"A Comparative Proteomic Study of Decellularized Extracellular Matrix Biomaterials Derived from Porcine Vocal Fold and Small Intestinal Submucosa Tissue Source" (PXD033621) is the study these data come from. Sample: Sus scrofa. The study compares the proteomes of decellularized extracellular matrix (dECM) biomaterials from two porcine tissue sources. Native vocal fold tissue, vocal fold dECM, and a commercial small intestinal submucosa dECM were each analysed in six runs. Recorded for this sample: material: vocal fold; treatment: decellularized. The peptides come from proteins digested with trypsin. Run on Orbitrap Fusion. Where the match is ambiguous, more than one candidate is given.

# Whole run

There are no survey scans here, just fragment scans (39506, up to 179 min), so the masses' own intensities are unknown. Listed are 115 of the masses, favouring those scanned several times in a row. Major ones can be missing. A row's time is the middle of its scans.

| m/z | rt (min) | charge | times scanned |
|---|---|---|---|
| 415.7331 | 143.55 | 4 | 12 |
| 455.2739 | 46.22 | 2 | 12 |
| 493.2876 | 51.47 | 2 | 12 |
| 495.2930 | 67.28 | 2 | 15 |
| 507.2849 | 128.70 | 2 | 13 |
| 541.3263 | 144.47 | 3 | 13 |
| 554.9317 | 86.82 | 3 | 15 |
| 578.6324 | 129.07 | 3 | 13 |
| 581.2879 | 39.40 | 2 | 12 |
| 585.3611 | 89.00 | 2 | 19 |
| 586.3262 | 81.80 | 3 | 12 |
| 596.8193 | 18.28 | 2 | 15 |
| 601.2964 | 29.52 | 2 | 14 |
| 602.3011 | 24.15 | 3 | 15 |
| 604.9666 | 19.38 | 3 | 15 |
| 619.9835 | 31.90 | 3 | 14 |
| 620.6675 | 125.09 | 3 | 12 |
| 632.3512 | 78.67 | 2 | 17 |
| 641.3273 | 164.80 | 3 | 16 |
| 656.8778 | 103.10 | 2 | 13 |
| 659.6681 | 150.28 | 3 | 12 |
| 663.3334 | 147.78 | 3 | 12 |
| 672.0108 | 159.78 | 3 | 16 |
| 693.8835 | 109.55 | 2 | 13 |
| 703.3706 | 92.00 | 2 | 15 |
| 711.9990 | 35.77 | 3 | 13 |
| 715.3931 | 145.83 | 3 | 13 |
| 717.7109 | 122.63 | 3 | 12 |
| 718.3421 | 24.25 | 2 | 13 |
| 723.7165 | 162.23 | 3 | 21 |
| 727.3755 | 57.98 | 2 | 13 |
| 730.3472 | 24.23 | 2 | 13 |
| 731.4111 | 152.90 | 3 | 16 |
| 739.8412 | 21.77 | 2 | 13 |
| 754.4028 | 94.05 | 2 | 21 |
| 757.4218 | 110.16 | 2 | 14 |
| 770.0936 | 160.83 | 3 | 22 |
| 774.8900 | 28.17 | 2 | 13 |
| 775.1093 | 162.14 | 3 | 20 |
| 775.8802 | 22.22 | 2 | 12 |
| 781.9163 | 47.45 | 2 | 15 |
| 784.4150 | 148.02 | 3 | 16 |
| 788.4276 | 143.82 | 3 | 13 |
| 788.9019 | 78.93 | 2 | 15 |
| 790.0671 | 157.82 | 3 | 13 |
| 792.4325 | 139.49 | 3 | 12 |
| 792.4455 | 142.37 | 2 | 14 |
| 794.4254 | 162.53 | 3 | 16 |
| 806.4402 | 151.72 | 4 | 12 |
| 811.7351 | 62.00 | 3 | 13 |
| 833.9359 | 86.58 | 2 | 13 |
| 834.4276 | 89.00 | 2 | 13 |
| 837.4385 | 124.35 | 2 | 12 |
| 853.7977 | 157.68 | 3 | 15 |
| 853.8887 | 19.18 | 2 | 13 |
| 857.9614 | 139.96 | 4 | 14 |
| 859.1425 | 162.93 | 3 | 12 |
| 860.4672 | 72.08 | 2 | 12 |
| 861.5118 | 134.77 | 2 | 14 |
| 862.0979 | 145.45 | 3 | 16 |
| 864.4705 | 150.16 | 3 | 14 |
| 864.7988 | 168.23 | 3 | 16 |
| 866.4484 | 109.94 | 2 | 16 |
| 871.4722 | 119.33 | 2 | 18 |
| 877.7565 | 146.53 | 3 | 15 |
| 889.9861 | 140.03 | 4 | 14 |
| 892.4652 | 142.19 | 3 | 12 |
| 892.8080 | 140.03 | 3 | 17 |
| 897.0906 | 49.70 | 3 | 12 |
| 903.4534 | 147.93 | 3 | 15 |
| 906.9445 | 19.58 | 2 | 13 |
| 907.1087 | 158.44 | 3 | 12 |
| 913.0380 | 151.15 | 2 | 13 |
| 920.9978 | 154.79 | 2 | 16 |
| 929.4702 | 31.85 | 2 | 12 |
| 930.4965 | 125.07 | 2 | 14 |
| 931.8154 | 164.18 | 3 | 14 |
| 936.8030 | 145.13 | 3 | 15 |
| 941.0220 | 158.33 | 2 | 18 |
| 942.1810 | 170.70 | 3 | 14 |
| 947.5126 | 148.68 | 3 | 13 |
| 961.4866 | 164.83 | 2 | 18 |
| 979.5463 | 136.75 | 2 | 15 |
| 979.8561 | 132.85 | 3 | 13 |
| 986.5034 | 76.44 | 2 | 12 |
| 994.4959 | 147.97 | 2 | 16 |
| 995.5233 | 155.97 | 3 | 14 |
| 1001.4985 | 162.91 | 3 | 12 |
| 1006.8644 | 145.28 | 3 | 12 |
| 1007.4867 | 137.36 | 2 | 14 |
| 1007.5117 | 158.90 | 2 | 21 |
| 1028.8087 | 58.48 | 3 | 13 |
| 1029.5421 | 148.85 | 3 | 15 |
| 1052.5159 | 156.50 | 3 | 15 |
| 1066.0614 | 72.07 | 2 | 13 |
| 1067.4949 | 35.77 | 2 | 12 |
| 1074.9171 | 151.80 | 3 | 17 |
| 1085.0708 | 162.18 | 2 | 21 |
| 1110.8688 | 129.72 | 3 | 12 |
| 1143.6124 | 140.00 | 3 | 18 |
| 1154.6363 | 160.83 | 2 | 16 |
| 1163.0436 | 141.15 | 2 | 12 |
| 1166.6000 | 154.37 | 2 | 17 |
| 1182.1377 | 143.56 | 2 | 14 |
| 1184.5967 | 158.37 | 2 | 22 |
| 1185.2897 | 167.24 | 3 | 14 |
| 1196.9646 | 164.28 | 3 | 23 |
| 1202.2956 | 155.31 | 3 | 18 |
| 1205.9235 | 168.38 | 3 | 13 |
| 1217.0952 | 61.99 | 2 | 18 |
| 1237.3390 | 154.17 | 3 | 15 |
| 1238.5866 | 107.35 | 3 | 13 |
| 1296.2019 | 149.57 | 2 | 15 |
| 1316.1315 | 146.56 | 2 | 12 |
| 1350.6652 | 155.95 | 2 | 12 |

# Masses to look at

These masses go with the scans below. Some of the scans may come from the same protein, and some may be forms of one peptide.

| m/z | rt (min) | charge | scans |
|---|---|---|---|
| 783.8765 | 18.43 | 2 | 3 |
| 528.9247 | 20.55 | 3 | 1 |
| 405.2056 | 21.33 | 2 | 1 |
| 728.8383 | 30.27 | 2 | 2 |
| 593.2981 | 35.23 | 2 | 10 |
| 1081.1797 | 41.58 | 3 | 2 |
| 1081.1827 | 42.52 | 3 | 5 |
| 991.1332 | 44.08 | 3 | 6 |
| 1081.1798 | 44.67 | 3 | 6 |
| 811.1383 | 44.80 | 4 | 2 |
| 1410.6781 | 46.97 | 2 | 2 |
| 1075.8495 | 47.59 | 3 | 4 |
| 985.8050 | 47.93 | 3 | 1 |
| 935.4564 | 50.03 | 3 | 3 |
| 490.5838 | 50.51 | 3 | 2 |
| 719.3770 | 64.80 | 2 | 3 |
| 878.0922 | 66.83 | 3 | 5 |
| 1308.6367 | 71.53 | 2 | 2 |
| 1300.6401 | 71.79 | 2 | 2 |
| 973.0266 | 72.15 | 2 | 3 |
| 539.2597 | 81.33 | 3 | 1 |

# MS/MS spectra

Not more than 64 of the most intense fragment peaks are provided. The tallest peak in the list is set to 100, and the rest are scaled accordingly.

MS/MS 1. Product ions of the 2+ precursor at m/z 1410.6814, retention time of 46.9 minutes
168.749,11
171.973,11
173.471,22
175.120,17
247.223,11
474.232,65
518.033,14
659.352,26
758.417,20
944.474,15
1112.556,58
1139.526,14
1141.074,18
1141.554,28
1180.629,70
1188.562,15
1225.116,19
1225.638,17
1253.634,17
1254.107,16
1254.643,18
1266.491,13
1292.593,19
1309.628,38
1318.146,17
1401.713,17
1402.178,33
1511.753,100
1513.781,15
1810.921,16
Fragment assignments:
ion	m/z
y1	175.120
y4	474.232
y6	659.352
y7	758.417
y9	944.474
y16	1511.753
y23^2	1112.556
y24^2	1141.074
y26^2	1225.116
y27^2	1253.634
b12	1139.526
b14	1309.628
b14-NH3	1292.593
prec-NH3^2	1402.178
Sequences that fit:
- GEQGPAGPP(ox)GFQGLP(ox)GPAGTAGEVGKP(ox)GER (prob. 35%)
Protein: Collagen type I alpha 2 chain (COL1A2, A0A8W4FM91), if the peptide is right

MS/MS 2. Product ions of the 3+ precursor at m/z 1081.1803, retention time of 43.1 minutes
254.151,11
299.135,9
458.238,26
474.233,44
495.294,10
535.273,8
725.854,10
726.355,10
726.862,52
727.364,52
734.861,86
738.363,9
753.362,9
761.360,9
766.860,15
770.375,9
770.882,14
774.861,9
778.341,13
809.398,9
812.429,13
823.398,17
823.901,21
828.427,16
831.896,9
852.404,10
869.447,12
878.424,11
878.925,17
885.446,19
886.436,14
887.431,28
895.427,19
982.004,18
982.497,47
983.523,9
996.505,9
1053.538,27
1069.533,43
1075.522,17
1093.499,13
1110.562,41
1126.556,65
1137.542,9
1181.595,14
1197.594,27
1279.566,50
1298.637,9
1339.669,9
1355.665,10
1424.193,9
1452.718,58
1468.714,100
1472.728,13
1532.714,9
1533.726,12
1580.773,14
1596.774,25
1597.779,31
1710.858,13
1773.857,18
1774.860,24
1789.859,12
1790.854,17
Fragment assignments:
ion	m/z
y4	474.233
y8	828.427
y9	885.446
y11	1069.533
y11^2	535.273
y12	1126.556
y13	1197.594
y14	1298.637
y15	1355.665
y16	1468.714
y16^2	734.861
y17^2	770.375
y18	1596.774
y22^2	982.004
b4	299.135
b12	1093.499
b14	1279.566
b17	1532.714
b17^2	766.860
b18^2	823.398
b20	1773.857
b20^2	887.431
y16-H2O^2	725.854
y16-NH3^2	726.355
b20-H2O^2	878.424
b20-NH3^2	878.925
prec-NH3^3	1075.522
internal PGV	254.151
internal PGVLGA	495.294
y17^2 iso1	770.882
b18^2 iso1	823.901
b17 iso1	1533.726
y18 iso1	1597.779
b20 iso1	1774.860
Sequences that fit:
- GPSGP(ox)P(ox)GPDGNKGEPGVLGAP(ox)GTAGPSGPSGLP(ox)GER (prob. 15%)
- GPSGPP(ox)GP(ox)DGNKGEPGVLGAP(ox)GTAGPSGPSGLP(ox)GER (prob. 15%)
Localization is not certain.
Protein: Collagen type I alpha 2 chain (COL1A2, A0A8W4FM91), if the peptide is right

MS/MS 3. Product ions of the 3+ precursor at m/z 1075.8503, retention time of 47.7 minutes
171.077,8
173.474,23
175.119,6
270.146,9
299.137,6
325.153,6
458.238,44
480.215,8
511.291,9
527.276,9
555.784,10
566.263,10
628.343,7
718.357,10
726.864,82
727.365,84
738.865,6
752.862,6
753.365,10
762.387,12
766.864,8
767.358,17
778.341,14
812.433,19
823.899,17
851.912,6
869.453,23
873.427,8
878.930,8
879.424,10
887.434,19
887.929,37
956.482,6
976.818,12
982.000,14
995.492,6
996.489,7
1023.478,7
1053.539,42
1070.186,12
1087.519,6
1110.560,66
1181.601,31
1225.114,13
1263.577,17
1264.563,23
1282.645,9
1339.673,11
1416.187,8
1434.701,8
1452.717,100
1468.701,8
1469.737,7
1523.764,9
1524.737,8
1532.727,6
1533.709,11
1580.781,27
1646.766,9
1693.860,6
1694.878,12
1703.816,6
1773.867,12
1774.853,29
Fragment assignments:
ion	m/z
y1	175.119
y4	458.238
y6	628.343
y8	812.433
y9	869.453
y10	956.482
y11	1053.539
y11^2	527.276
y12	1110.560
y12^2	555.784
y13	1181.601
y14	1282.645
y15	1339.673
y16	1452.717
y16^2	726.864
y17	1523.764
y17^2	762.387
y18	1580.781
y19	1693.860
y22^2	982.000
y33^3	995.492
b4	299.137
b7	566.263
b9	778.341
b14	1263.577
b17	1532.727
b17^2	766.864
b19^2	851.912
b20	1773.867
b20^2	887.434
y16-H2O	1434.701
y16-NH3^2	718.357
y17-H2O^2	753.365
b20-NH3^2	878.930
prec-NH3^3	1070.186
internal P(ox)G	171.077
internal P(ox)GV	270.146
internal GPP(ox)G	325.153
internal PP(ox)GPD	480.215
internal P(ox)GVLGA	511.291
y16^2 iso1	727.365
b20-NH3^2 iso1	879.424
b20^2 iso1	887.929
y19 iso1	1694.878
Sequences that fit:
- GPSGPP(ox)GPDGNKGEP(ox)GVLGAP(ox)GTAGPSGPSGLPGER (prob. 65%)
Protein: Collagen type I alpha 2 chain (COL1A2, A0A8W4FM91), if the peptide is right

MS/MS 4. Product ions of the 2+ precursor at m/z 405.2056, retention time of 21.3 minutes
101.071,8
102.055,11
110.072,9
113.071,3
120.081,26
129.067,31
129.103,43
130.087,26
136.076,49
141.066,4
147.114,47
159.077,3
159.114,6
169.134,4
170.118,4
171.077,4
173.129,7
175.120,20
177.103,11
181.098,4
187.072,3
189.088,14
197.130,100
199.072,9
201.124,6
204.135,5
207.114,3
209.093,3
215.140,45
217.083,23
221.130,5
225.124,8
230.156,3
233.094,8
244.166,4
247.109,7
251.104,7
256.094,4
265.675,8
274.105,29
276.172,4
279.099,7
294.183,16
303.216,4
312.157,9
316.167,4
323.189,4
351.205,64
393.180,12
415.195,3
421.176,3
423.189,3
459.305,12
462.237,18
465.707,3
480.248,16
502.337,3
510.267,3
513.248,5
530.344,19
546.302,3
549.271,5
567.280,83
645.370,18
Fragment assignments:
ion	m/z
y1	147.114
y2	294.183
y3	351.205
y4	480.248
y5	567.280
y1-H2O	129.103
y1-NH3	130.087
y2-H2O	276.172
y4-H2O	462.237
y5-H2O	549.271
b2-H2O	225.124
b3-H2O	312.157
a1	102.055
a2	215.140
internal SEG-H2O	256.094
internal SEG	274.105
internal SEGF	421.176
imm F	120.081
Sequences that fit:
- EISEGFK (prob. 99%)
Protein: Vitronectin (VTN, P48819)

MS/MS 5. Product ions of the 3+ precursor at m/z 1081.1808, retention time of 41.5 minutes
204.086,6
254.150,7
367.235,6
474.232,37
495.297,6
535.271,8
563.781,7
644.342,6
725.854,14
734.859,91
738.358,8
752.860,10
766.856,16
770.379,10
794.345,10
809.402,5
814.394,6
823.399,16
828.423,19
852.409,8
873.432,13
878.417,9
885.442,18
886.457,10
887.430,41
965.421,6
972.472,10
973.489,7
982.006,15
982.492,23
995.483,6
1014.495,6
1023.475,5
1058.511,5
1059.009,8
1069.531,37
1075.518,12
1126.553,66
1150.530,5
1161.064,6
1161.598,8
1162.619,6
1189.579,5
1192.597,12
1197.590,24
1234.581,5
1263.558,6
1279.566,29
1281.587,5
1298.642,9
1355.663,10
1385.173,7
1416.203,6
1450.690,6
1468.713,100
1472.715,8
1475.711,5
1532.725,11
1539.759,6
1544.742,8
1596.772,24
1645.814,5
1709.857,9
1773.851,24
Fragment assignments:
ion	m/z
y4	474.232
y6	644.342
y8	828.423
y9	885.442
y10	972.472
y11	1069.531
y11^2	535.271
y12	1126.553
y12^2	563.781
y13	1197.590
y14	1298.642
y15	1355.663
y16	1468.713
y16^2	734.859
y17	1539.759
y17^2	770.379
y18	1596.772
y19	1709.857
y22^2	982.006
b9	794.345
b13	1150.530
b14	1279.566
b17	1532.725
b17^2	766.856
b18^2	823.399
b20	1773.851
b20^2	887.430
b24^2	1058.511
y16-H2O	1450.690
y16-H2O^2	725.854
y22-NH3^2	973.489
b18-H2O^2	814.394
b20-H2O^2	878.417
prec-NH3^3	1075.518
internal PGV	254.150
internal PGVL	367.235
internal PGVLGA	495.297
b24^2 iso1	1059.009
Sequences that fit:
- GPSGP(ox)P(ox)GPDGNKGEPGVLGAP(ox)GTAGPSGPSGLP(ox)GER (prob. 10%)
- GPSGPP(ox)GP(ox)DGNKGEPGVLGAP(ox)GTAGPSGPSGLP(ox)GER (prob. 10%)
- GP(ox)SGPP(ox)GPDGNKGEPGVLGAP(ox)GTAGPSGPSGLP(ox)GER (prob. 10%)
Localization is not certain.
Protein: Collagen type I alpha 2 chain (COL1A2, A0A8W4FM91), if the peptide is right

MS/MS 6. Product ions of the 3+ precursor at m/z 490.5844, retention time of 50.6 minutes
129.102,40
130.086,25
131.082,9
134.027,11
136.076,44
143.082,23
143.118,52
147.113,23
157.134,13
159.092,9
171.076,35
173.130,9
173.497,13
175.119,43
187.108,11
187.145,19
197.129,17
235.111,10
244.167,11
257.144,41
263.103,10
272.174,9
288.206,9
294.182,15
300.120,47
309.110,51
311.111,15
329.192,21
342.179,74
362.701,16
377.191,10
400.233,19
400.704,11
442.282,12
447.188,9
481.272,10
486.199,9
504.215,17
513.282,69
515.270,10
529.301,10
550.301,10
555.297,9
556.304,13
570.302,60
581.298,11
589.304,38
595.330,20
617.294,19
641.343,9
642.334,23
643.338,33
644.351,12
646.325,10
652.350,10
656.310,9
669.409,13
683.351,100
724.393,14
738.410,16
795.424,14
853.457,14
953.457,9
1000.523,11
Fragment assignments:
ion	m/z
y1	175.119
y2	272.174
y3	329.192
y4	400.233
y5	513.282
y5^2	257.144
y6	570.302
y7	683.351
y7^2	342.179
y9	853.457
y10	1000.523
b6	617.294
b7-H2O	656.310
a2	143.118
a6	589.304
internal P(ox)GE	300.120
internal P(ox)GEF	447.188
internal P(ox)GEFG	504.215
Sequences that fit:
- GIP(ox)GEFGLP(ox)GP(ox)AGPR (prob. 40%)
Protein: Collagen type I alpha 2 chain (COL1A2, A0A8W4FM91), if the peptide is right

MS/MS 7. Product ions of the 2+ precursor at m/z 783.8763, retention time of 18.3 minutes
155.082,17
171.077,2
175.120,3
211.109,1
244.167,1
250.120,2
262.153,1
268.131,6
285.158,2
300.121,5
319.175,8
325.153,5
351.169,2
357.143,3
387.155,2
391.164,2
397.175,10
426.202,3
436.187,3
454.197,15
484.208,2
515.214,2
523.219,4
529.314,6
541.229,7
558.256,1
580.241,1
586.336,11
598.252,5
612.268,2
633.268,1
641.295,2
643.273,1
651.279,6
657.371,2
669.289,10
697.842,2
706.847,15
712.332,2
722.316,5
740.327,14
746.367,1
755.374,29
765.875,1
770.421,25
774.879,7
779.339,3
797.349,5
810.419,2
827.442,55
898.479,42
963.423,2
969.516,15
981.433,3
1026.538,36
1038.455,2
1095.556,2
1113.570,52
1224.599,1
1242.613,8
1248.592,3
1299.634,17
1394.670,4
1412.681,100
Fragment assignments: no ion series assigned
Sequences that fit: none found

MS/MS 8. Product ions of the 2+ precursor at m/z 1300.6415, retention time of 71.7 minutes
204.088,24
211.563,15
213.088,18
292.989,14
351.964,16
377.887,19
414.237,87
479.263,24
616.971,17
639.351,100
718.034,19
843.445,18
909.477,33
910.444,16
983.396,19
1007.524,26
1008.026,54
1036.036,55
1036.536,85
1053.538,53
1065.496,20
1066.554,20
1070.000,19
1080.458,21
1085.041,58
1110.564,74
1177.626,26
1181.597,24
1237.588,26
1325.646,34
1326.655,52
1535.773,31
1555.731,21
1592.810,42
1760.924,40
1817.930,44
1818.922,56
Fragment assignments:
ion	m/z
y4	414.237
y7	639.351
y9	843.445
y11	1053.538
y12	1110.564
y13	1181.597
y15	1325.646
y17	1535.773
y18	1592.810
y20	1760.924
y21	1817.930
y21^2	909.477
y23^2	1007.524
y24^2	1036.036
b13	1065.496
internal PVGPAG	479.263
y23^2 iso1	1008.026
y24^2 iso1	1036.536
y15 iso1	1326.655
y21 iso1	1818.922
Sequences that fit:
- GNDGSVGPVGPAGPIGSAGPP(ox)GFPGAP(ox)GPK (prob. 35%)
Protein: Collagen type I alpha 2 chain (COL1A2, A0A8W4FM91), if the peptide is right

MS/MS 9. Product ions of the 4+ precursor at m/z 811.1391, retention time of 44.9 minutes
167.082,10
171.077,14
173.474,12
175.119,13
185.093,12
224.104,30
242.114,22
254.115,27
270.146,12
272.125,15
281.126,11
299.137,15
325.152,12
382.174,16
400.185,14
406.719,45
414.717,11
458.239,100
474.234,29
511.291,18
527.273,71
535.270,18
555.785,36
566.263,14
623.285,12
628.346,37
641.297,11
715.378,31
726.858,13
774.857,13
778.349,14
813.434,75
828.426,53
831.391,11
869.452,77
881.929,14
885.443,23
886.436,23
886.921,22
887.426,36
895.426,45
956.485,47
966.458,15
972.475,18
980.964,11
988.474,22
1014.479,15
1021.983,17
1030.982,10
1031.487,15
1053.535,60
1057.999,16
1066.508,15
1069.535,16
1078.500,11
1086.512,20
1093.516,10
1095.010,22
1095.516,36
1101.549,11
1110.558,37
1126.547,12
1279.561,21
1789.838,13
Fragment assignments:
ion	m/z
y1	175.119
y4	458.239
y6	628.346
y7	715.378
y8^2	406.719
y9	869.452
y10	956.485
y11	1053.535
y11^2	527.273
y12	1110.558
y12^2	555.785
y16^2	726.858
b3	242.114
b4	299.137
b7	566.263
b14	1279.561
b17^2	774.857
b18^2	831.391
b20	1789.838
b20^2	895.426
b23^2	1030.982
b24^2	1066.508
b25^2	1095.010
b3-H2O	224.104
b4-H2O	281.126
b20-NH3^2	886.921
b23-H2O^2	1021.983
b24-NH3^2	1057.999
b25-NH3^2	1086.512
internal PS-H2O	167.082
internal P(ox)G	171.077
internal PS	185.093
internal P(ox)GT-H2O	254.115
internal P(ox)GV	270.146
internal P(ox)GT	272.125
internal GPP(ox)G	325.152
internal P(ox)GTAG	400.185
internal P(ox)GVLGA	511.291
b20-NH3^2 iso1	887.426
b23^2 iso1	1031.487
b25^2 iso1	1095.516
Sequences that fit:
- GPSGPP(ox)GP(ox)DGNKGEP(ox)GVLGAP(ox)GTAGPSGPSGLPGER (prob. 30%)
- GPSGP(ox)P(ox)GPDGNKGEP(ox)GVLGAP(ox)GTAGPSGPSGLPGER (prob. 5%)
Localization is not certain.
Protein: Collagen type I alpha 2 chain (COL1A2, A0A8W4FM91), if the peptide is right

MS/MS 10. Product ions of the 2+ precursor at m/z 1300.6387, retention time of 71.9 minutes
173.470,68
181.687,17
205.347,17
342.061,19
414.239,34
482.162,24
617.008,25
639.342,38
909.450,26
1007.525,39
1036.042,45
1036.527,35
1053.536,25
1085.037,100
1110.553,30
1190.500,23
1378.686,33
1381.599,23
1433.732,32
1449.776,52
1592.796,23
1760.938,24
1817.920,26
Fragment assignments:
ion	m/z
y4	414.239
y7	639.342
y11	1053.536
y12	1110.553
y18	1592.796
y21	1817.920
y21^2	909.450
y23^2	1007.525
y24^2	1036.042
y11-NH3	1036.527
Sequences that fit:
- GNDGSVGPVGPAGPIGSAGPP(ox)GFPGAP(ox)GPK (prob. 35%)
Protein: Collagen type I alpha 2 chain (COL1A2, A0A8W4FM91), if the peptide is right

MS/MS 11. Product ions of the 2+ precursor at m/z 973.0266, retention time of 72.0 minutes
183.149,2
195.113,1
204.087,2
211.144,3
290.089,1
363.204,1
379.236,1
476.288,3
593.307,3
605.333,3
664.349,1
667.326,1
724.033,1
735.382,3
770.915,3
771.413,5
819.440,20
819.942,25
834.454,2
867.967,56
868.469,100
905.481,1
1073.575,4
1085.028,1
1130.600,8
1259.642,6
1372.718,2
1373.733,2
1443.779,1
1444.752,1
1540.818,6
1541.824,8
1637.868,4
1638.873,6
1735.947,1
Fragment assignments:
ion	m/z
y5	593.307
y6	664.349
y7	735.382
y8	834.454
y9	905.481
y11	1073.575
y12	1130.600
y13	1259.642
y14	1372.718
y15	1443.779
y16	1540.818
y16^2	770.915
y17	1637.868
y17^2	819.440
y18^2	867.967
b2	211.144
a2	183.149
internal PP	195.113
internal PPPA	363.204
internal PPAI	379.236
internal PPPAI	476.288
internal PPPAIE	605.333
y16^2 iso1	771.413
y17^2 iso1	819.942
y18^2 iso1	868.469
y14 iso1	1373.733
y16 iso1	1541.824
y17 iso1	1638.873
Sequences that fit:
- PLPPPAIEGPAAVAAPAYSR (prob. 90%)
Protein: Heat shock protein beta-1 (HSPB1, Q5S1U1)

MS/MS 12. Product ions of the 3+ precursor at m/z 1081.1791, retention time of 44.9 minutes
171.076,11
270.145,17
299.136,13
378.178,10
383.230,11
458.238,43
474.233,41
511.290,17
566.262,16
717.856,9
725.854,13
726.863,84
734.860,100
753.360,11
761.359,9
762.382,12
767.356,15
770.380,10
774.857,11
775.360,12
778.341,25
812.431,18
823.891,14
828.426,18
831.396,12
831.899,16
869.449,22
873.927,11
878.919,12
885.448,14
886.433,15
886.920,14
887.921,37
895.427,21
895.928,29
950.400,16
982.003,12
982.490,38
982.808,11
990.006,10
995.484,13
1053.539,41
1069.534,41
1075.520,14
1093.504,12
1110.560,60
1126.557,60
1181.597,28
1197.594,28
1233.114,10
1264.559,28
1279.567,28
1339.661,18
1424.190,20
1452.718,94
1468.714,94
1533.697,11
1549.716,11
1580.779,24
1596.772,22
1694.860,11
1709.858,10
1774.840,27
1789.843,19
Fragment assignments:
ion	m/z
y4	458.238
y8	812.431
y9	869.449
y11	1053.539
y12	1110.560
y13	1181.597
y15	1339.661
y16	1452.718
y16^2	726.863
y17^2	762.382
y18	1580.779
y22^2	982.003
b4	299.136
b7	566.262
b12	1093.504
b14	1279.567
b17^2	774.857
b18^2	831.396
b20	1789.843
b20^2	895.427
y16-H2O^2	717.856
b5-H2O	378.178
b20-NH3^2	886.920
prec-NH3^3	1075.520
internal P(ox)G	171.076
internal P(ox)GV	270.145
internal P(ox)GVL	383.230
internal P(ox)GVLGA	511.290
b17^2 iso1	775.360
b18^2 iso1	831.899
b20^2 iso1	895.928
Sequences that fit:
- GPSGPP(ox)GP(ox)DGNKGEP(ox)GVLGAP(ox)GTAGPSGPSGLPGER (prob. 25%)
- GPSGPP(ox)GP(ox)DGNKGEP(ox)GVLGAPGTAGPSGPSGLP(ox)GER (prob. 10%)
Localization is not certain.
Protein: Collagen type I alpha 2 chain (COL1A2, A0A8W4FM91), if the peptide is right

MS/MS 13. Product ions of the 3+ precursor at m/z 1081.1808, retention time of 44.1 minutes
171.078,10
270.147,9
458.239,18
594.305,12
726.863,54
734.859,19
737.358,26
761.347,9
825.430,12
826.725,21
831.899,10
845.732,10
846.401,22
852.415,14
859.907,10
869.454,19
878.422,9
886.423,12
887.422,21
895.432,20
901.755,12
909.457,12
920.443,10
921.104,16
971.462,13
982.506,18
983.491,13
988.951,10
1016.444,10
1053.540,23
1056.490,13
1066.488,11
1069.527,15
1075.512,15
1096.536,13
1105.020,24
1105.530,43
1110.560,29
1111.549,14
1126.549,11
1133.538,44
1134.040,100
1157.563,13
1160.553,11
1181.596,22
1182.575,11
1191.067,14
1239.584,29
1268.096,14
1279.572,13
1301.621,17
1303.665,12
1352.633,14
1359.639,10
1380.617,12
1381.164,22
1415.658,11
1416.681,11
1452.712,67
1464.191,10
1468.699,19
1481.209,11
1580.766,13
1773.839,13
Fragment assignments:
ion	m/z
y4	458.239
y9	869.454
y11	1053.540
y12	1110.560
y13	1181.596
y16	1452.712
y16^2	726.863
y18	1580.766
b2	171.078
b14	1279.572
b19^2	859.907
b20^2	895.432
b24^2	1066.488
y9-NH3	852.415
b20-H2O^2	886.423
b22-H2O^2	971.462
prec-NH3^3	1075.512
internal P(ox)GV	270.147
Sequences that fit:
- GP(ox)SGPP(ox)GPDGNKGEP(ox)GVLGAP(ox)GTAGPSGPSGLPGER (prob. 30%)
Protein: Collagen type I alpha 2 chain (COL1A2, A0A8W4FM91), if the peptide is right

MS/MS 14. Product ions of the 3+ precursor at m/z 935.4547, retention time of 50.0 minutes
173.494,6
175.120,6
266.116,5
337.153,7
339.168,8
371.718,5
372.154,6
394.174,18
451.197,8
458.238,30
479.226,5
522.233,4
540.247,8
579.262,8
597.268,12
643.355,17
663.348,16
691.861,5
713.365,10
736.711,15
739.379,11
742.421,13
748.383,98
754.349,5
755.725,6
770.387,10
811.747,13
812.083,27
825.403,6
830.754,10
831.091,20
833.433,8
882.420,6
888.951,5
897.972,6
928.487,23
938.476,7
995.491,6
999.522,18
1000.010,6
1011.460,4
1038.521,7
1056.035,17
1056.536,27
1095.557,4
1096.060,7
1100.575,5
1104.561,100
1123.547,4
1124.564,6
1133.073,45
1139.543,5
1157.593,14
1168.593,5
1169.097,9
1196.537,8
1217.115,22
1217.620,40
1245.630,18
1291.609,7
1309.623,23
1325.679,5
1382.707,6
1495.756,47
Fragment assignments:
ion	m/z
y1	175.120
y4	458.238
y6	643.355
y7	742.421
y7^2	371.718
y9	928.487
y10	999.522
y11	1100.575
y12	1157.593
y14	1325.679
y14^2	663.348
y15	1382.707
y15^2	691.861
y16	1495.756
y16^2	748.383
y18^2	833.433
y22^2	1056.035
y23^2	1104.561
y24^2	1133.073
y25^2	1168.593
y26^2	1217.115
y27^2	1245.630
y27^3	830.754
b4	372.154
b6	540.247
b7	597.268
b11	1011.460
b13	1196.537
b14	1309.623
y16-H2O^2	739.379
y19-NH3^2	888.951
y23-H2O^2	1095.557
y24-NH3^2	1124.564
b5-H2O	451.197
b6-H2O	522.233
b7-H2O	579.262
b14-H2O	1291.609
internal AGPP(ox)	339.168
y27^3 iso1	831.091
y22^2 iso1	1056.536
y23-H2O^2 iso1	1096.060
y25^2 iso1	1169.097
y26^2 iso1	1217.620
Sequences that fit:
- GEQGPAGPP(ox)GFQGLP(ox)GPAGTAGEVGKPGER (prob. 70%)
Protein: Collagen type I alpha 2 chain (COL1A2, A0A8W4FM91), if the peptide is right

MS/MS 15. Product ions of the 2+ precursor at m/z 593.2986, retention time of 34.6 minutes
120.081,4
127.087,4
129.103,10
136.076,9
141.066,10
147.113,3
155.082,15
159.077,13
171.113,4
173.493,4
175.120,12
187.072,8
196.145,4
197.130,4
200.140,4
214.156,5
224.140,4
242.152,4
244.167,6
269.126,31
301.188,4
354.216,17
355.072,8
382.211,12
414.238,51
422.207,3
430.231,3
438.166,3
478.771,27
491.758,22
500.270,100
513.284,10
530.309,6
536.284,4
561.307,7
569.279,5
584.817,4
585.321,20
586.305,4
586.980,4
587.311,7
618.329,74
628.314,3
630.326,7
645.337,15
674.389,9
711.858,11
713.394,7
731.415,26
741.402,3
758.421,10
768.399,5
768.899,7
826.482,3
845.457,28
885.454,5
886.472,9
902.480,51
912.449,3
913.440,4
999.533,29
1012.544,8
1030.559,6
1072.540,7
Fragment assignments:
ion	m/z
y1	147.113
y2	244.167
y3	301.188
y4	414.238
y5	561.307
y6	618.329
y7	731.415
y8	845.457
y9	902.480
y10	999.533
y10^2	500.270
b2	187.072
y1-H2O	129.103
y9-NH3	885.454
y10-NH3^2	491.758
b5-NH3	438.166
a2	159.077
internal PG-CO	127.087
internal PG	155.082
internal IG	171.113
internal PGN	269.126
internal PGNI	382.211
internal PGNIGF	586.305
imm F	120.081
Sequences that fit:
- GEPGNIGFP(ox)GPK (prob. 75%)
Protein: Collagen type I alpha 2 chain (COL1A2, A0A8W4FM91), if the peptide is right

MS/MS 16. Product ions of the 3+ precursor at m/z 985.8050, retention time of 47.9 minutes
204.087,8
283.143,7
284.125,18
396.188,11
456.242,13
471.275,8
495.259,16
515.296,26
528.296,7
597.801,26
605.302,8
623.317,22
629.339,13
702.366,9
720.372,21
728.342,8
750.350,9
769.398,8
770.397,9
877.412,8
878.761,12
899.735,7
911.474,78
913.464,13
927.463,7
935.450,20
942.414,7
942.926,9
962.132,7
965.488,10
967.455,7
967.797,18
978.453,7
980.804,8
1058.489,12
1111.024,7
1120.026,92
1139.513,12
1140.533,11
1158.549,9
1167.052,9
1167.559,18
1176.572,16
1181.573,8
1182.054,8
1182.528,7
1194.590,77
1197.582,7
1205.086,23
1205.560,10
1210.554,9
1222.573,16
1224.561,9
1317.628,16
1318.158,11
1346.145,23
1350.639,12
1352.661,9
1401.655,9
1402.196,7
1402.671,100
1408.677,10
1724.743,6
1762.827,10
Fragment assignments:
ion	m/z
y5	471.275
y6	528.296
y7	629.339
y10	911.474
y10^2	456.242
y13	1194.590
y13^2	597.801
y25^2	1167.052
b5	396.188
b6	495.259
b8	623.317
b14	1222.573
b15	1350.639
y13-H2O	1176.572
y25-NH3^2	1158.549
b8-H2O	605.302
b13-NH3	1058.489
b14-NH3	1205.560
internal GPQ	283.143
internal GEP	284.125
y25^2 iso1	1167.559
Sequences that fit:
- GPP(ox)GAVGAP(ox)GPQGFQGPAGEPGEPGQTGPAGAR (prob. 30%)
- GPP(ox)GAVGAPGP(ox)QGFQGPAGEPGEPGQTGPAGAR (prob. 5%)
Localization is not certain.
Protein: Collagen type I alpha 2 chain (COL1A2, A0A8W4FM91), if the peptide is right

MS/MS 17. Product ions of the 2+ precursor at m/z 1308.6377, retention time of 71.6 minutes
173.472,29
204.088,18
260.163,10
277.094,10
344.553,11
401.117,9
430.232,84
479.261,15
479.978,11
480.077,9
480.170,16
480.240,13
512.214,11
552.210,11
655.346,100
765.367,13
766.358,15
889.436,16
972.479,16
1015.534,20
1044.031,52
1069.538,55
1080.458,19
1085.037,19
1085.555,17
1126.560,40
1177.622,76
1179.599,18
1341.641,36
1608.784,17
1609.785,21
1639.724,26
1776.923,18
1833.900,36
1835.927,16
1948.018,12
Fragment assignments:
ion	m/z
y2	260.163
y4	430.232
y7	655.346
y10	972.479
y11	1069.538
y12	1126.560
y15	1341.641
y18	1608.784
y20	1776.923
y21	1833.900
y23^2	1015.534
y24^2	1044.031
y25-NH3^2	1085.037
b6-H2O	512.214
b9-H2O	765.367
internal PVGPAG	479.261
y18 iso1	1609.785
Sequences that fit:
- GNDGSVGPVGPAGPIGSAGPP(ox)GFPGAP(ox)GP(ox)K (prob. 35%)
Protein: Collagen type I alpha 2 chain (COL1A2, A0A8W4FM91), if the peptide is right

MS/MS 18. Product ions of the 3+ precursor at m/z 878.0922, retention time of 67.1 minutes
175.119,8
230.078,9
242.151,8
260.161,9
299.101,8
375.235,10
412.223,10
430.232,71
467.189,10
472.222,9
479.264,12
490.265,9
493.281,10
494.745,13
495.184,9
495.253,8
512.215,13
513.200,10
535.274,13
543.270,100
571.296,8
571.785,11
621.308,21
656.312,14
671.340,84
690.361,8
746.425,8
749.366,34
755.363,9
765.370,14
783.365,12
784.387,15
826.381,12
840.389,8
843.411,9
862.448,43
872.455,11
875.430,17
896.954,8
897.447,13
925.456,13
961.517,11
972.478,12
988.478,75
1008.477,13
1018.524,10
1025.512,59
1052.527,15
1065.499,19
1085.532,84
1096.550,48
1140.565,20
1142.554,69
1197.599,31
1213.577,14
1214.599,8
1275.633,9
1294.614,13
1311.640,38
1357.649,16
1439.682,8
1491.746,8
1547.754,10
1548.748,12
Fragment assignments:
ion	m/z
y2	260.161
y4	430.232
y7	671.340
y9	875.430
y10	988.478
y10^2	494.745
y11	1085.532
y11^2	543.270
y12	1142.554
y12^2	571.785
y13	1213.577
y15	1357.649
y17^2	784.387
y20^2	896.954
y21^2	925.456
b9	783.365
b10	840.389
b12	1008.477
b13	1065.499
b15	1275.633
b19	1547.754
y2-H2O	242.151
y4-H2O	412.223
b6-H2O	512.215
b6-NH3	513.200
internal ND	230.078
internal PVGPAG	479.264
internal PAGPIG	493.281
b19 iso1	1548.748
Sequences that fit:
- GNDGSVGPVGPAGPIGSAGPP(ox)GFP(ox)GAP(ox)GP(ox)K (prob. 40%)
Protein: Collagen type I alpha 2 chain (COL1A2, A0A8W4FM91), if the peptide is right

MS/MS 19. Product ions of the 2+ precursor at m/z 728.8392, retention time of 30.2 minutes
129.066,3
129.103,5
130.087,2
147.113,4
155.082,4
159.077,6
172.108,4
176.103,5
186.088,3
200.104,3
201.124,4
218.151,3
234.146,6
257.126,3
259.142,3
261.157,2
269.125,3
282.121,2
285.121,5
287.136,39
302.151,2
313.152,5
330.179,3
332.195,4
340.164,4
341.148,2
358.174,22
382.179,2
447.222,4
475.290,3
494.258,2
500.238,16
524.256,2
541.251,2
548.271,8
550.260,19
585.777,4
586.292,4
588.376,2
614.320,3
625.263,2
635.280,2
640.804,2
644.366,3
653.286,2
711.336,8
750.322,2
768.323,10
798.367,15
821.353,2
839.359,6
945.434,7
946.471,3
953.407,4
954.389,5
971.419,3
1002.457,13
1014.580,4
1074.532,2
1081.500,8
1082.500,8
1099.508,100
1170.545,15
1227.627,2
Fragment assignments:
ion	m/z
y1	147.113
y2	261.157
y3	332.195
y4	447.222
y5	548.271
y6	711.336
y7	798.367
y8	945.434
y9	1002.457
y10	1099.508
y10^2	550.260
y11	1170.545
y11^2	585.777
b2	159.077
b3	287.136
b4	358.174
y1-H2O	129.103
y1-NH3	130.087
y10-H2O	1081.500
y10-H2O^2	541.251
y12-H2O^2	640.804
b3-H2O	269.125
b4-H2O	340.164
b4-NH3	341.148
a3	259.142
a4	330.179
internal PG	155.082
internal QA-CO	172.108
internal GQ	186.088
internal QA	200.104
internal GQA	257.126
internal PGF	302.151
y10-H2O iso1	1082.500
Sequences that fit:
- TGQAPGFSYTDANK (prob. 99%)
Protein: Cytochrome c (CYCS, P62895)

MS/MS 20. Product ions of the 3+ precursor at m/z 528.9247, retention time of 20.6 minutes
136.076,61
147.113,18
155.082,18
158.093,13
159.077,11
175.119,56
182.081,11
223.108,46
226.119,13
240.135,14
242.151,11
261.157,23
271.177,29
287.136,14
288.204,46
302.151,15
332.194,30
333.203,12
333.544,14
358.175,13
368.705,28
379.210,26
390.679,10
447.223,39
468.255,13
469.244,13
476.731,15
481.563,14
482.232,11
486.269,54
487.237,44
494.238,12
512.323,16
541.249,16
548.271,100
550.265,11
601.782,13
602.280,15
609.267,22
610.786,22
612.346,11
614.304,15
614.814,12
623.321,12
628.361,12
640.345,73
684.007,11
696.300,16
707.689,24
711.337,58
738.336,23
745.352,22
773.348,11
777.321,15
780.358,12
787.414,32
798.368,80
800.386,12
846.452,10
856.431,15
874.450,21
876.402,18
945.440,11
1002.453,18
Against scan 19, this peptide measures about 128.09 Da heavier. The peaks in common include scan 19's y3, y4, y5, y6, y7, y8, y9 and y10^2. Moved by the same mass: that scan's b4 to 486.269 (b5 here).
Fragment assignments:
ion	m/z
y1	147.113
y2	261.157
y3	332.194
y4	447.223
y5	548.271
y6	711.337
y7	798.368
y8	945.440
y9	1002.453
y10^2	550.265
b5	486.269
b7	640.345
b8	787.414
b9	874.450
y7-H2O	780.358
y7-H2O^2	390.679
y10-H2O^2	541.249
b5-H2O	468.255
b5-NH3	469.244
b7-NH3	623.321
b9-H2O	856.431
a7	612.346
a9	846.452
internal PG	155.082
internal TG	159.077
internal APG	226.119
internal TGQ	287.136
internal PGF	302.151
internal TGQA	358.175
imm Y	136.076
Sequences that fit:
- KTGQAPGFSYTDANK (prob. 99%)
Protein: Cytochrome c (CYCS, P62895)

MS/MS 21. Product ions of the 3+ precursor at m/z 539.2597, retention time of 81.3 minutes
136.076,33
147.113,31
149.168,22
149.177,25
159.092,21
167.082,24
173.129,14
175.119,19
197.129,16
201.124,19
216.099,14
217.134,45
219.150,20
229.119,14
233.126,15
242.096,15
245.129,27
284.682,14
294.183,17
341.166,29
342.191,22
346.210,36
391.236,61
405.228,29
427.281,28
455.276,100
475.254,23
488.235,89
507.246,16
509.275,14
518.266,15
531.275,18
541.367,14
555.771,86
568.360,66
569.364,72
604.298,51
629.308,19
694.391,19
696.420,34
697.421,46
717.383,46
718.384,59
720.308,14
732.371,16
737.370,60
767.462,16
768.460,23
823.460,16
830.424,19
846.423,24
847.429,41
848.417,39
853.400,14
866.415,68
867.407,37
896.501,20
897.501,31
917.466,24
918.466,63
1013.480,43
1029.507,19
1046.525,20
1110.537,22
Fragment assignments:
ion	m/z
y1	147.113
y2	294.183
y3	391.236
y6	737.370
y7	866.415
y8	1013.480
y8^2	507.246
y9	1110.537
y9^2	555.771
y10^2	629.308
b2-H2O	242.096
b3-H2O	341.166
b4-H2O	488.235
internal PFEC(cm)GK	720.308
Sequences that fit:
- QMVFPFEC(cm)GKPFK (prob. 99%)
Protein: Galectin (A0A8D1CPB2)

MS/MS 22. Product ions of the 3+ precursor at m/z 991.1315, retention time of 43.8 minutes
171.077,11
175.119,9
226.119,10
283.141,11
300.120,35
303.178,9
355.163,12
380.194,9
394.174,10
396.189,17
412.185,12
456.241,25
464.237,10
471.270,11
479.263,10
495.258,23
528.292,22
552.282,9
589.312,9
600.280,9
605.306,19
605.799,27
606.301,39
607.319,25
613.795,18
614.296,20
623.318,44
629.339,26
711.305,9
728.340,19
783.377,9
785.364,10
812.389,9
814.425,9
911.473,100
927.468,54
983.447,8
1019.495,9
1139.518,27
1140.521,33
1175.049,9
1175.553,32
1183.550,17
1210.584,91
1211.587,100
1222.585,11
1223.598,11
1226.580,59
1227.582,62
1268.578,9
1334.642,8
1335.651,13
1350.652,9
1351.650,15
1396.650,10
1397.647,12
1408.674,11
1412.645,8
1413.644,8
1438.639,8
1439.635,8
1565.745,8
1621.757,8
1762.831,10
Fragment assignments:
ion	m/z
y1	175.119
y3	303.178
y5	471.270
y6	528.292
y7	629.339
y9	814.425
y10	911.473
y10^2	456.241
y13	1210.584
y13^2	605.799
y15	1396.650
y18	1621.757
y25^2	1175.049
b5	396.189
b6	495.258
b7	552.282
b8	623.318
b14	1222.585
b15	1350.652
b8-H2O	605.306
internal GPA	226.119
internal GPQ	283.141
internal GEP(ox)	300.120
internal PAGE	355.163
internal EPGQ	412.185
internal P(ox)GPQGF	600.280
y13^2 iso1	606.301
y13 iso1	1211.587
b14 iso1	1223.598
b15 iso1	1351.650
y15 iso1	1397.647
Sequences that fit:
- GPP(ox)GAVGAP(ox)GPQGFQGPAGEP(ox)GEPGQTGPAGAR (prob. 20%)
- GPP(ox)GAVGAP(ox)GPQGFQGPAGEPGEP(ox)GQTGPAGAR (prob. 10%)
- GP(ox)PGAVGAP(ox)GPQGFQGPAGEP(ox)GEPGQTGPAGAR (prob. 5%)
Localization is not certain.
Protein: Collagen type I alpha 2 chain (COL1A2, A0A8W4FM91), if the peptide is right

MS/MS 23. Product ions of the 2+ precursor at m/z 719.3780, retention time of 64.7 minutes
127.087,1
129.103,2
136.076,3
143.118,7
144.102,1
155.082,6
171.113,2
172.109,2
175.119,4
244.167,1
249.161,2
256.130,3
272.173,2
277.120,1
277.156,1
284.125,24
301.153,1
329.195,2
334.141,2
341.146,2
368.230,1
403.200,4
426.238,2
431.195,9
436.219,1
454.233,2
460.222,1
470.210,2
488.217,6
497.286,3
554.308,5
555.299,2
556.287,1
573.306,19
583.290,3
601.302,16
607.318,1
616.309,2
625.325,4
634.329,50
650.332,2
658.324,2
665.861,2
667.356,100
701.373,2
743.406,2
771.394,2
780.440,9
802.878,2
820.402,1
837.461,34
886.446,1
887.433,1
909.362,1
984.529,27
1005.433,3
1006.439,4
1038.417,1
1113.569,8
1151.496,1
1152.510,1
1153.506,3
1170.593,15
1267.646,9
Fragment assignments:
ion	m/z
y1	175.119
y2	272.173
y3	329.195
y5	497.286
y6	554.308
y7	667.356
y8	780.440
y9	837.461
y10	984.529
y11	1113.569
y12	1170.593
y13	1267.646
y13^2	634.329
b2	171.113
b5	454.233
b6	601.302
b7	658.324
y7-NH3	650.332
y13-H2O^2	625.325
b5-H2O	436.219
b6-H2O	583.290
a2	143.118
a5	426.238
a6	573.306
internal PG-CO	127.087
internal PG	155.082
internal EF	277.120
internal PGE	284.125
internal GEF	334.141
internal PGEF	431.195
internal PGEFG	488.217
Sequences that fit:
- GIPGEFGLP(ox)GPAGPR (prob. 90%)
Protein: Collagen type I alpha 2 chain (COL1A2, A0A8W4FM91)

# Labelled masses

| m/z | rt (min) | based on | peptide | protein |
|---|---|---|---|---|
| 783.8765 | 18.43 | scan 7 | unknown | - |
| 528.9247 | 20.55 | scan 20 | KTGQAPGFSYTDANK | CYCS |
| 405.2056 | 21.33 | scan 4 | EISEGFK | VTN |
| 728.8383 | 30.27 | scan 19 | TGQAPGFSYTDANK | CYCS |
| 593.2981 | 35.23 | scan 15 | GEPGNIGFP(ox)GPK (uncertain) | COL1A2, if the peptide is right |
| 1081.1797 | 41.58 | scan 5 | GPSGP(ox)P(ox)GPDGNKGEPGVLGAP(ox)GTAGPSGPSGLP(ox)GER (only a guess) | COL1A2, if the peptide is right |
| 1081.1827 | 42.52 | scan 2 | GPSGP(ox)P(ox)GPDGNKGEPGVLGAP(ox)GTAGPSGPSGLP(ox)GER (only a guess) | COL1A2, if the peptide is right |
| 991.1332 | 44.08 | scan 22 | GPP(ox)GAVGAP(ox)GPQGFQGPAGEP(ox)GEPGQTGPAGAR (only a guess) | COL1A2, if the peptide is right |
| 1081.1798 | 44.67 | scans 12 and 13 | GP(ox)SGPP(ox)GPDGNKGEP(ox)GVLGAP(ox)GTAGPSGPSGLPGER (only a guess) | COL1A2, if the peptide is right |
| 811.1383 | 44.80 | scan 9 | GPSGPP(ox)GP(ox)DGNKGEP(ox)GVLGAP(ox)GTAGPSGPSGLPGER (only a guess) | COL1A2, if the peptide is right |
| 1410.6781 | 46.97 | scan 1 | GEQGPAGPP(ox)GFQGLP(ox)GPAGTAGEVGKP(ox)GER (only a guess) | COL1A2, if the peptide is right |
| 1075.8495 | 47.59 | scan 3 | GPSGPP(ox)GPDGNKGEP(ox)GVLGAP(ox)GTAGPSGPSGLPGER (uncertain) | COL1A2, if the peptide is right |
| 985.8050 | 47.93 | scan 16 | GPP(ox)GAVGAP(ox)GPQGFQGPAGEPGEPGQTGPAGAR (only a guess) | COL1A2, if the peptide is right |
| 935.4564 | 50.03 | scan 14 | GEQGPAGPP(ox)GFQGLP(ox)GPAGTAGEVGKPGER (uncertain) | COL1A2, if the peptide is right |
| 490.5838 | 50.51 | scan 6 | GIP(ox)GEFGLP(ox)GP(ox)AGPR (only a guess) | COL1A2, if the peptide is right |
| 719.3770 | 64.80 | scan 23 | GIPGEFGLP(ox)GPAGPR | COL1A2 |
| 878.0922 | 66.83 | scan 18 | GNDGSVGPVGPAGPIGSAGPP(ox)GFP(ox)GAP(ox)GP(ox)K (only a guess) | COL1A2, if the peptide is right |
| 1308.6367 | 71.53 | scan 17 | GNDGSVGPVGPAGPIGSAGPP(ox)GFPGAP(ox)GP(ox)K (only a guess) | COL1A2, if the peptide is right |
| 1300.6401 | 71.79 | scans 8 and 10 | GNDGSVGPVGPAGPIGSAGPP(ox)GFPGAP(ox)GPK (only a guess) | COL1A2, if the peptide is right |
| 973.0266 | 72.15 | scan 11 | PLPPPAIEGPAAVAAPAYSR | HSPB1 |
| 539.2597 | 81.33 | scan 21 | QMVFPFEC(cm)GKPFK | Galectin (A0A8D1CPB2) |

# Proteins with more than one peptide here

- Scans 19 and 20: 2 peptides of Cytochrome c (CYCS, P62895). These scans cover residues 40-54 of its 105 residues.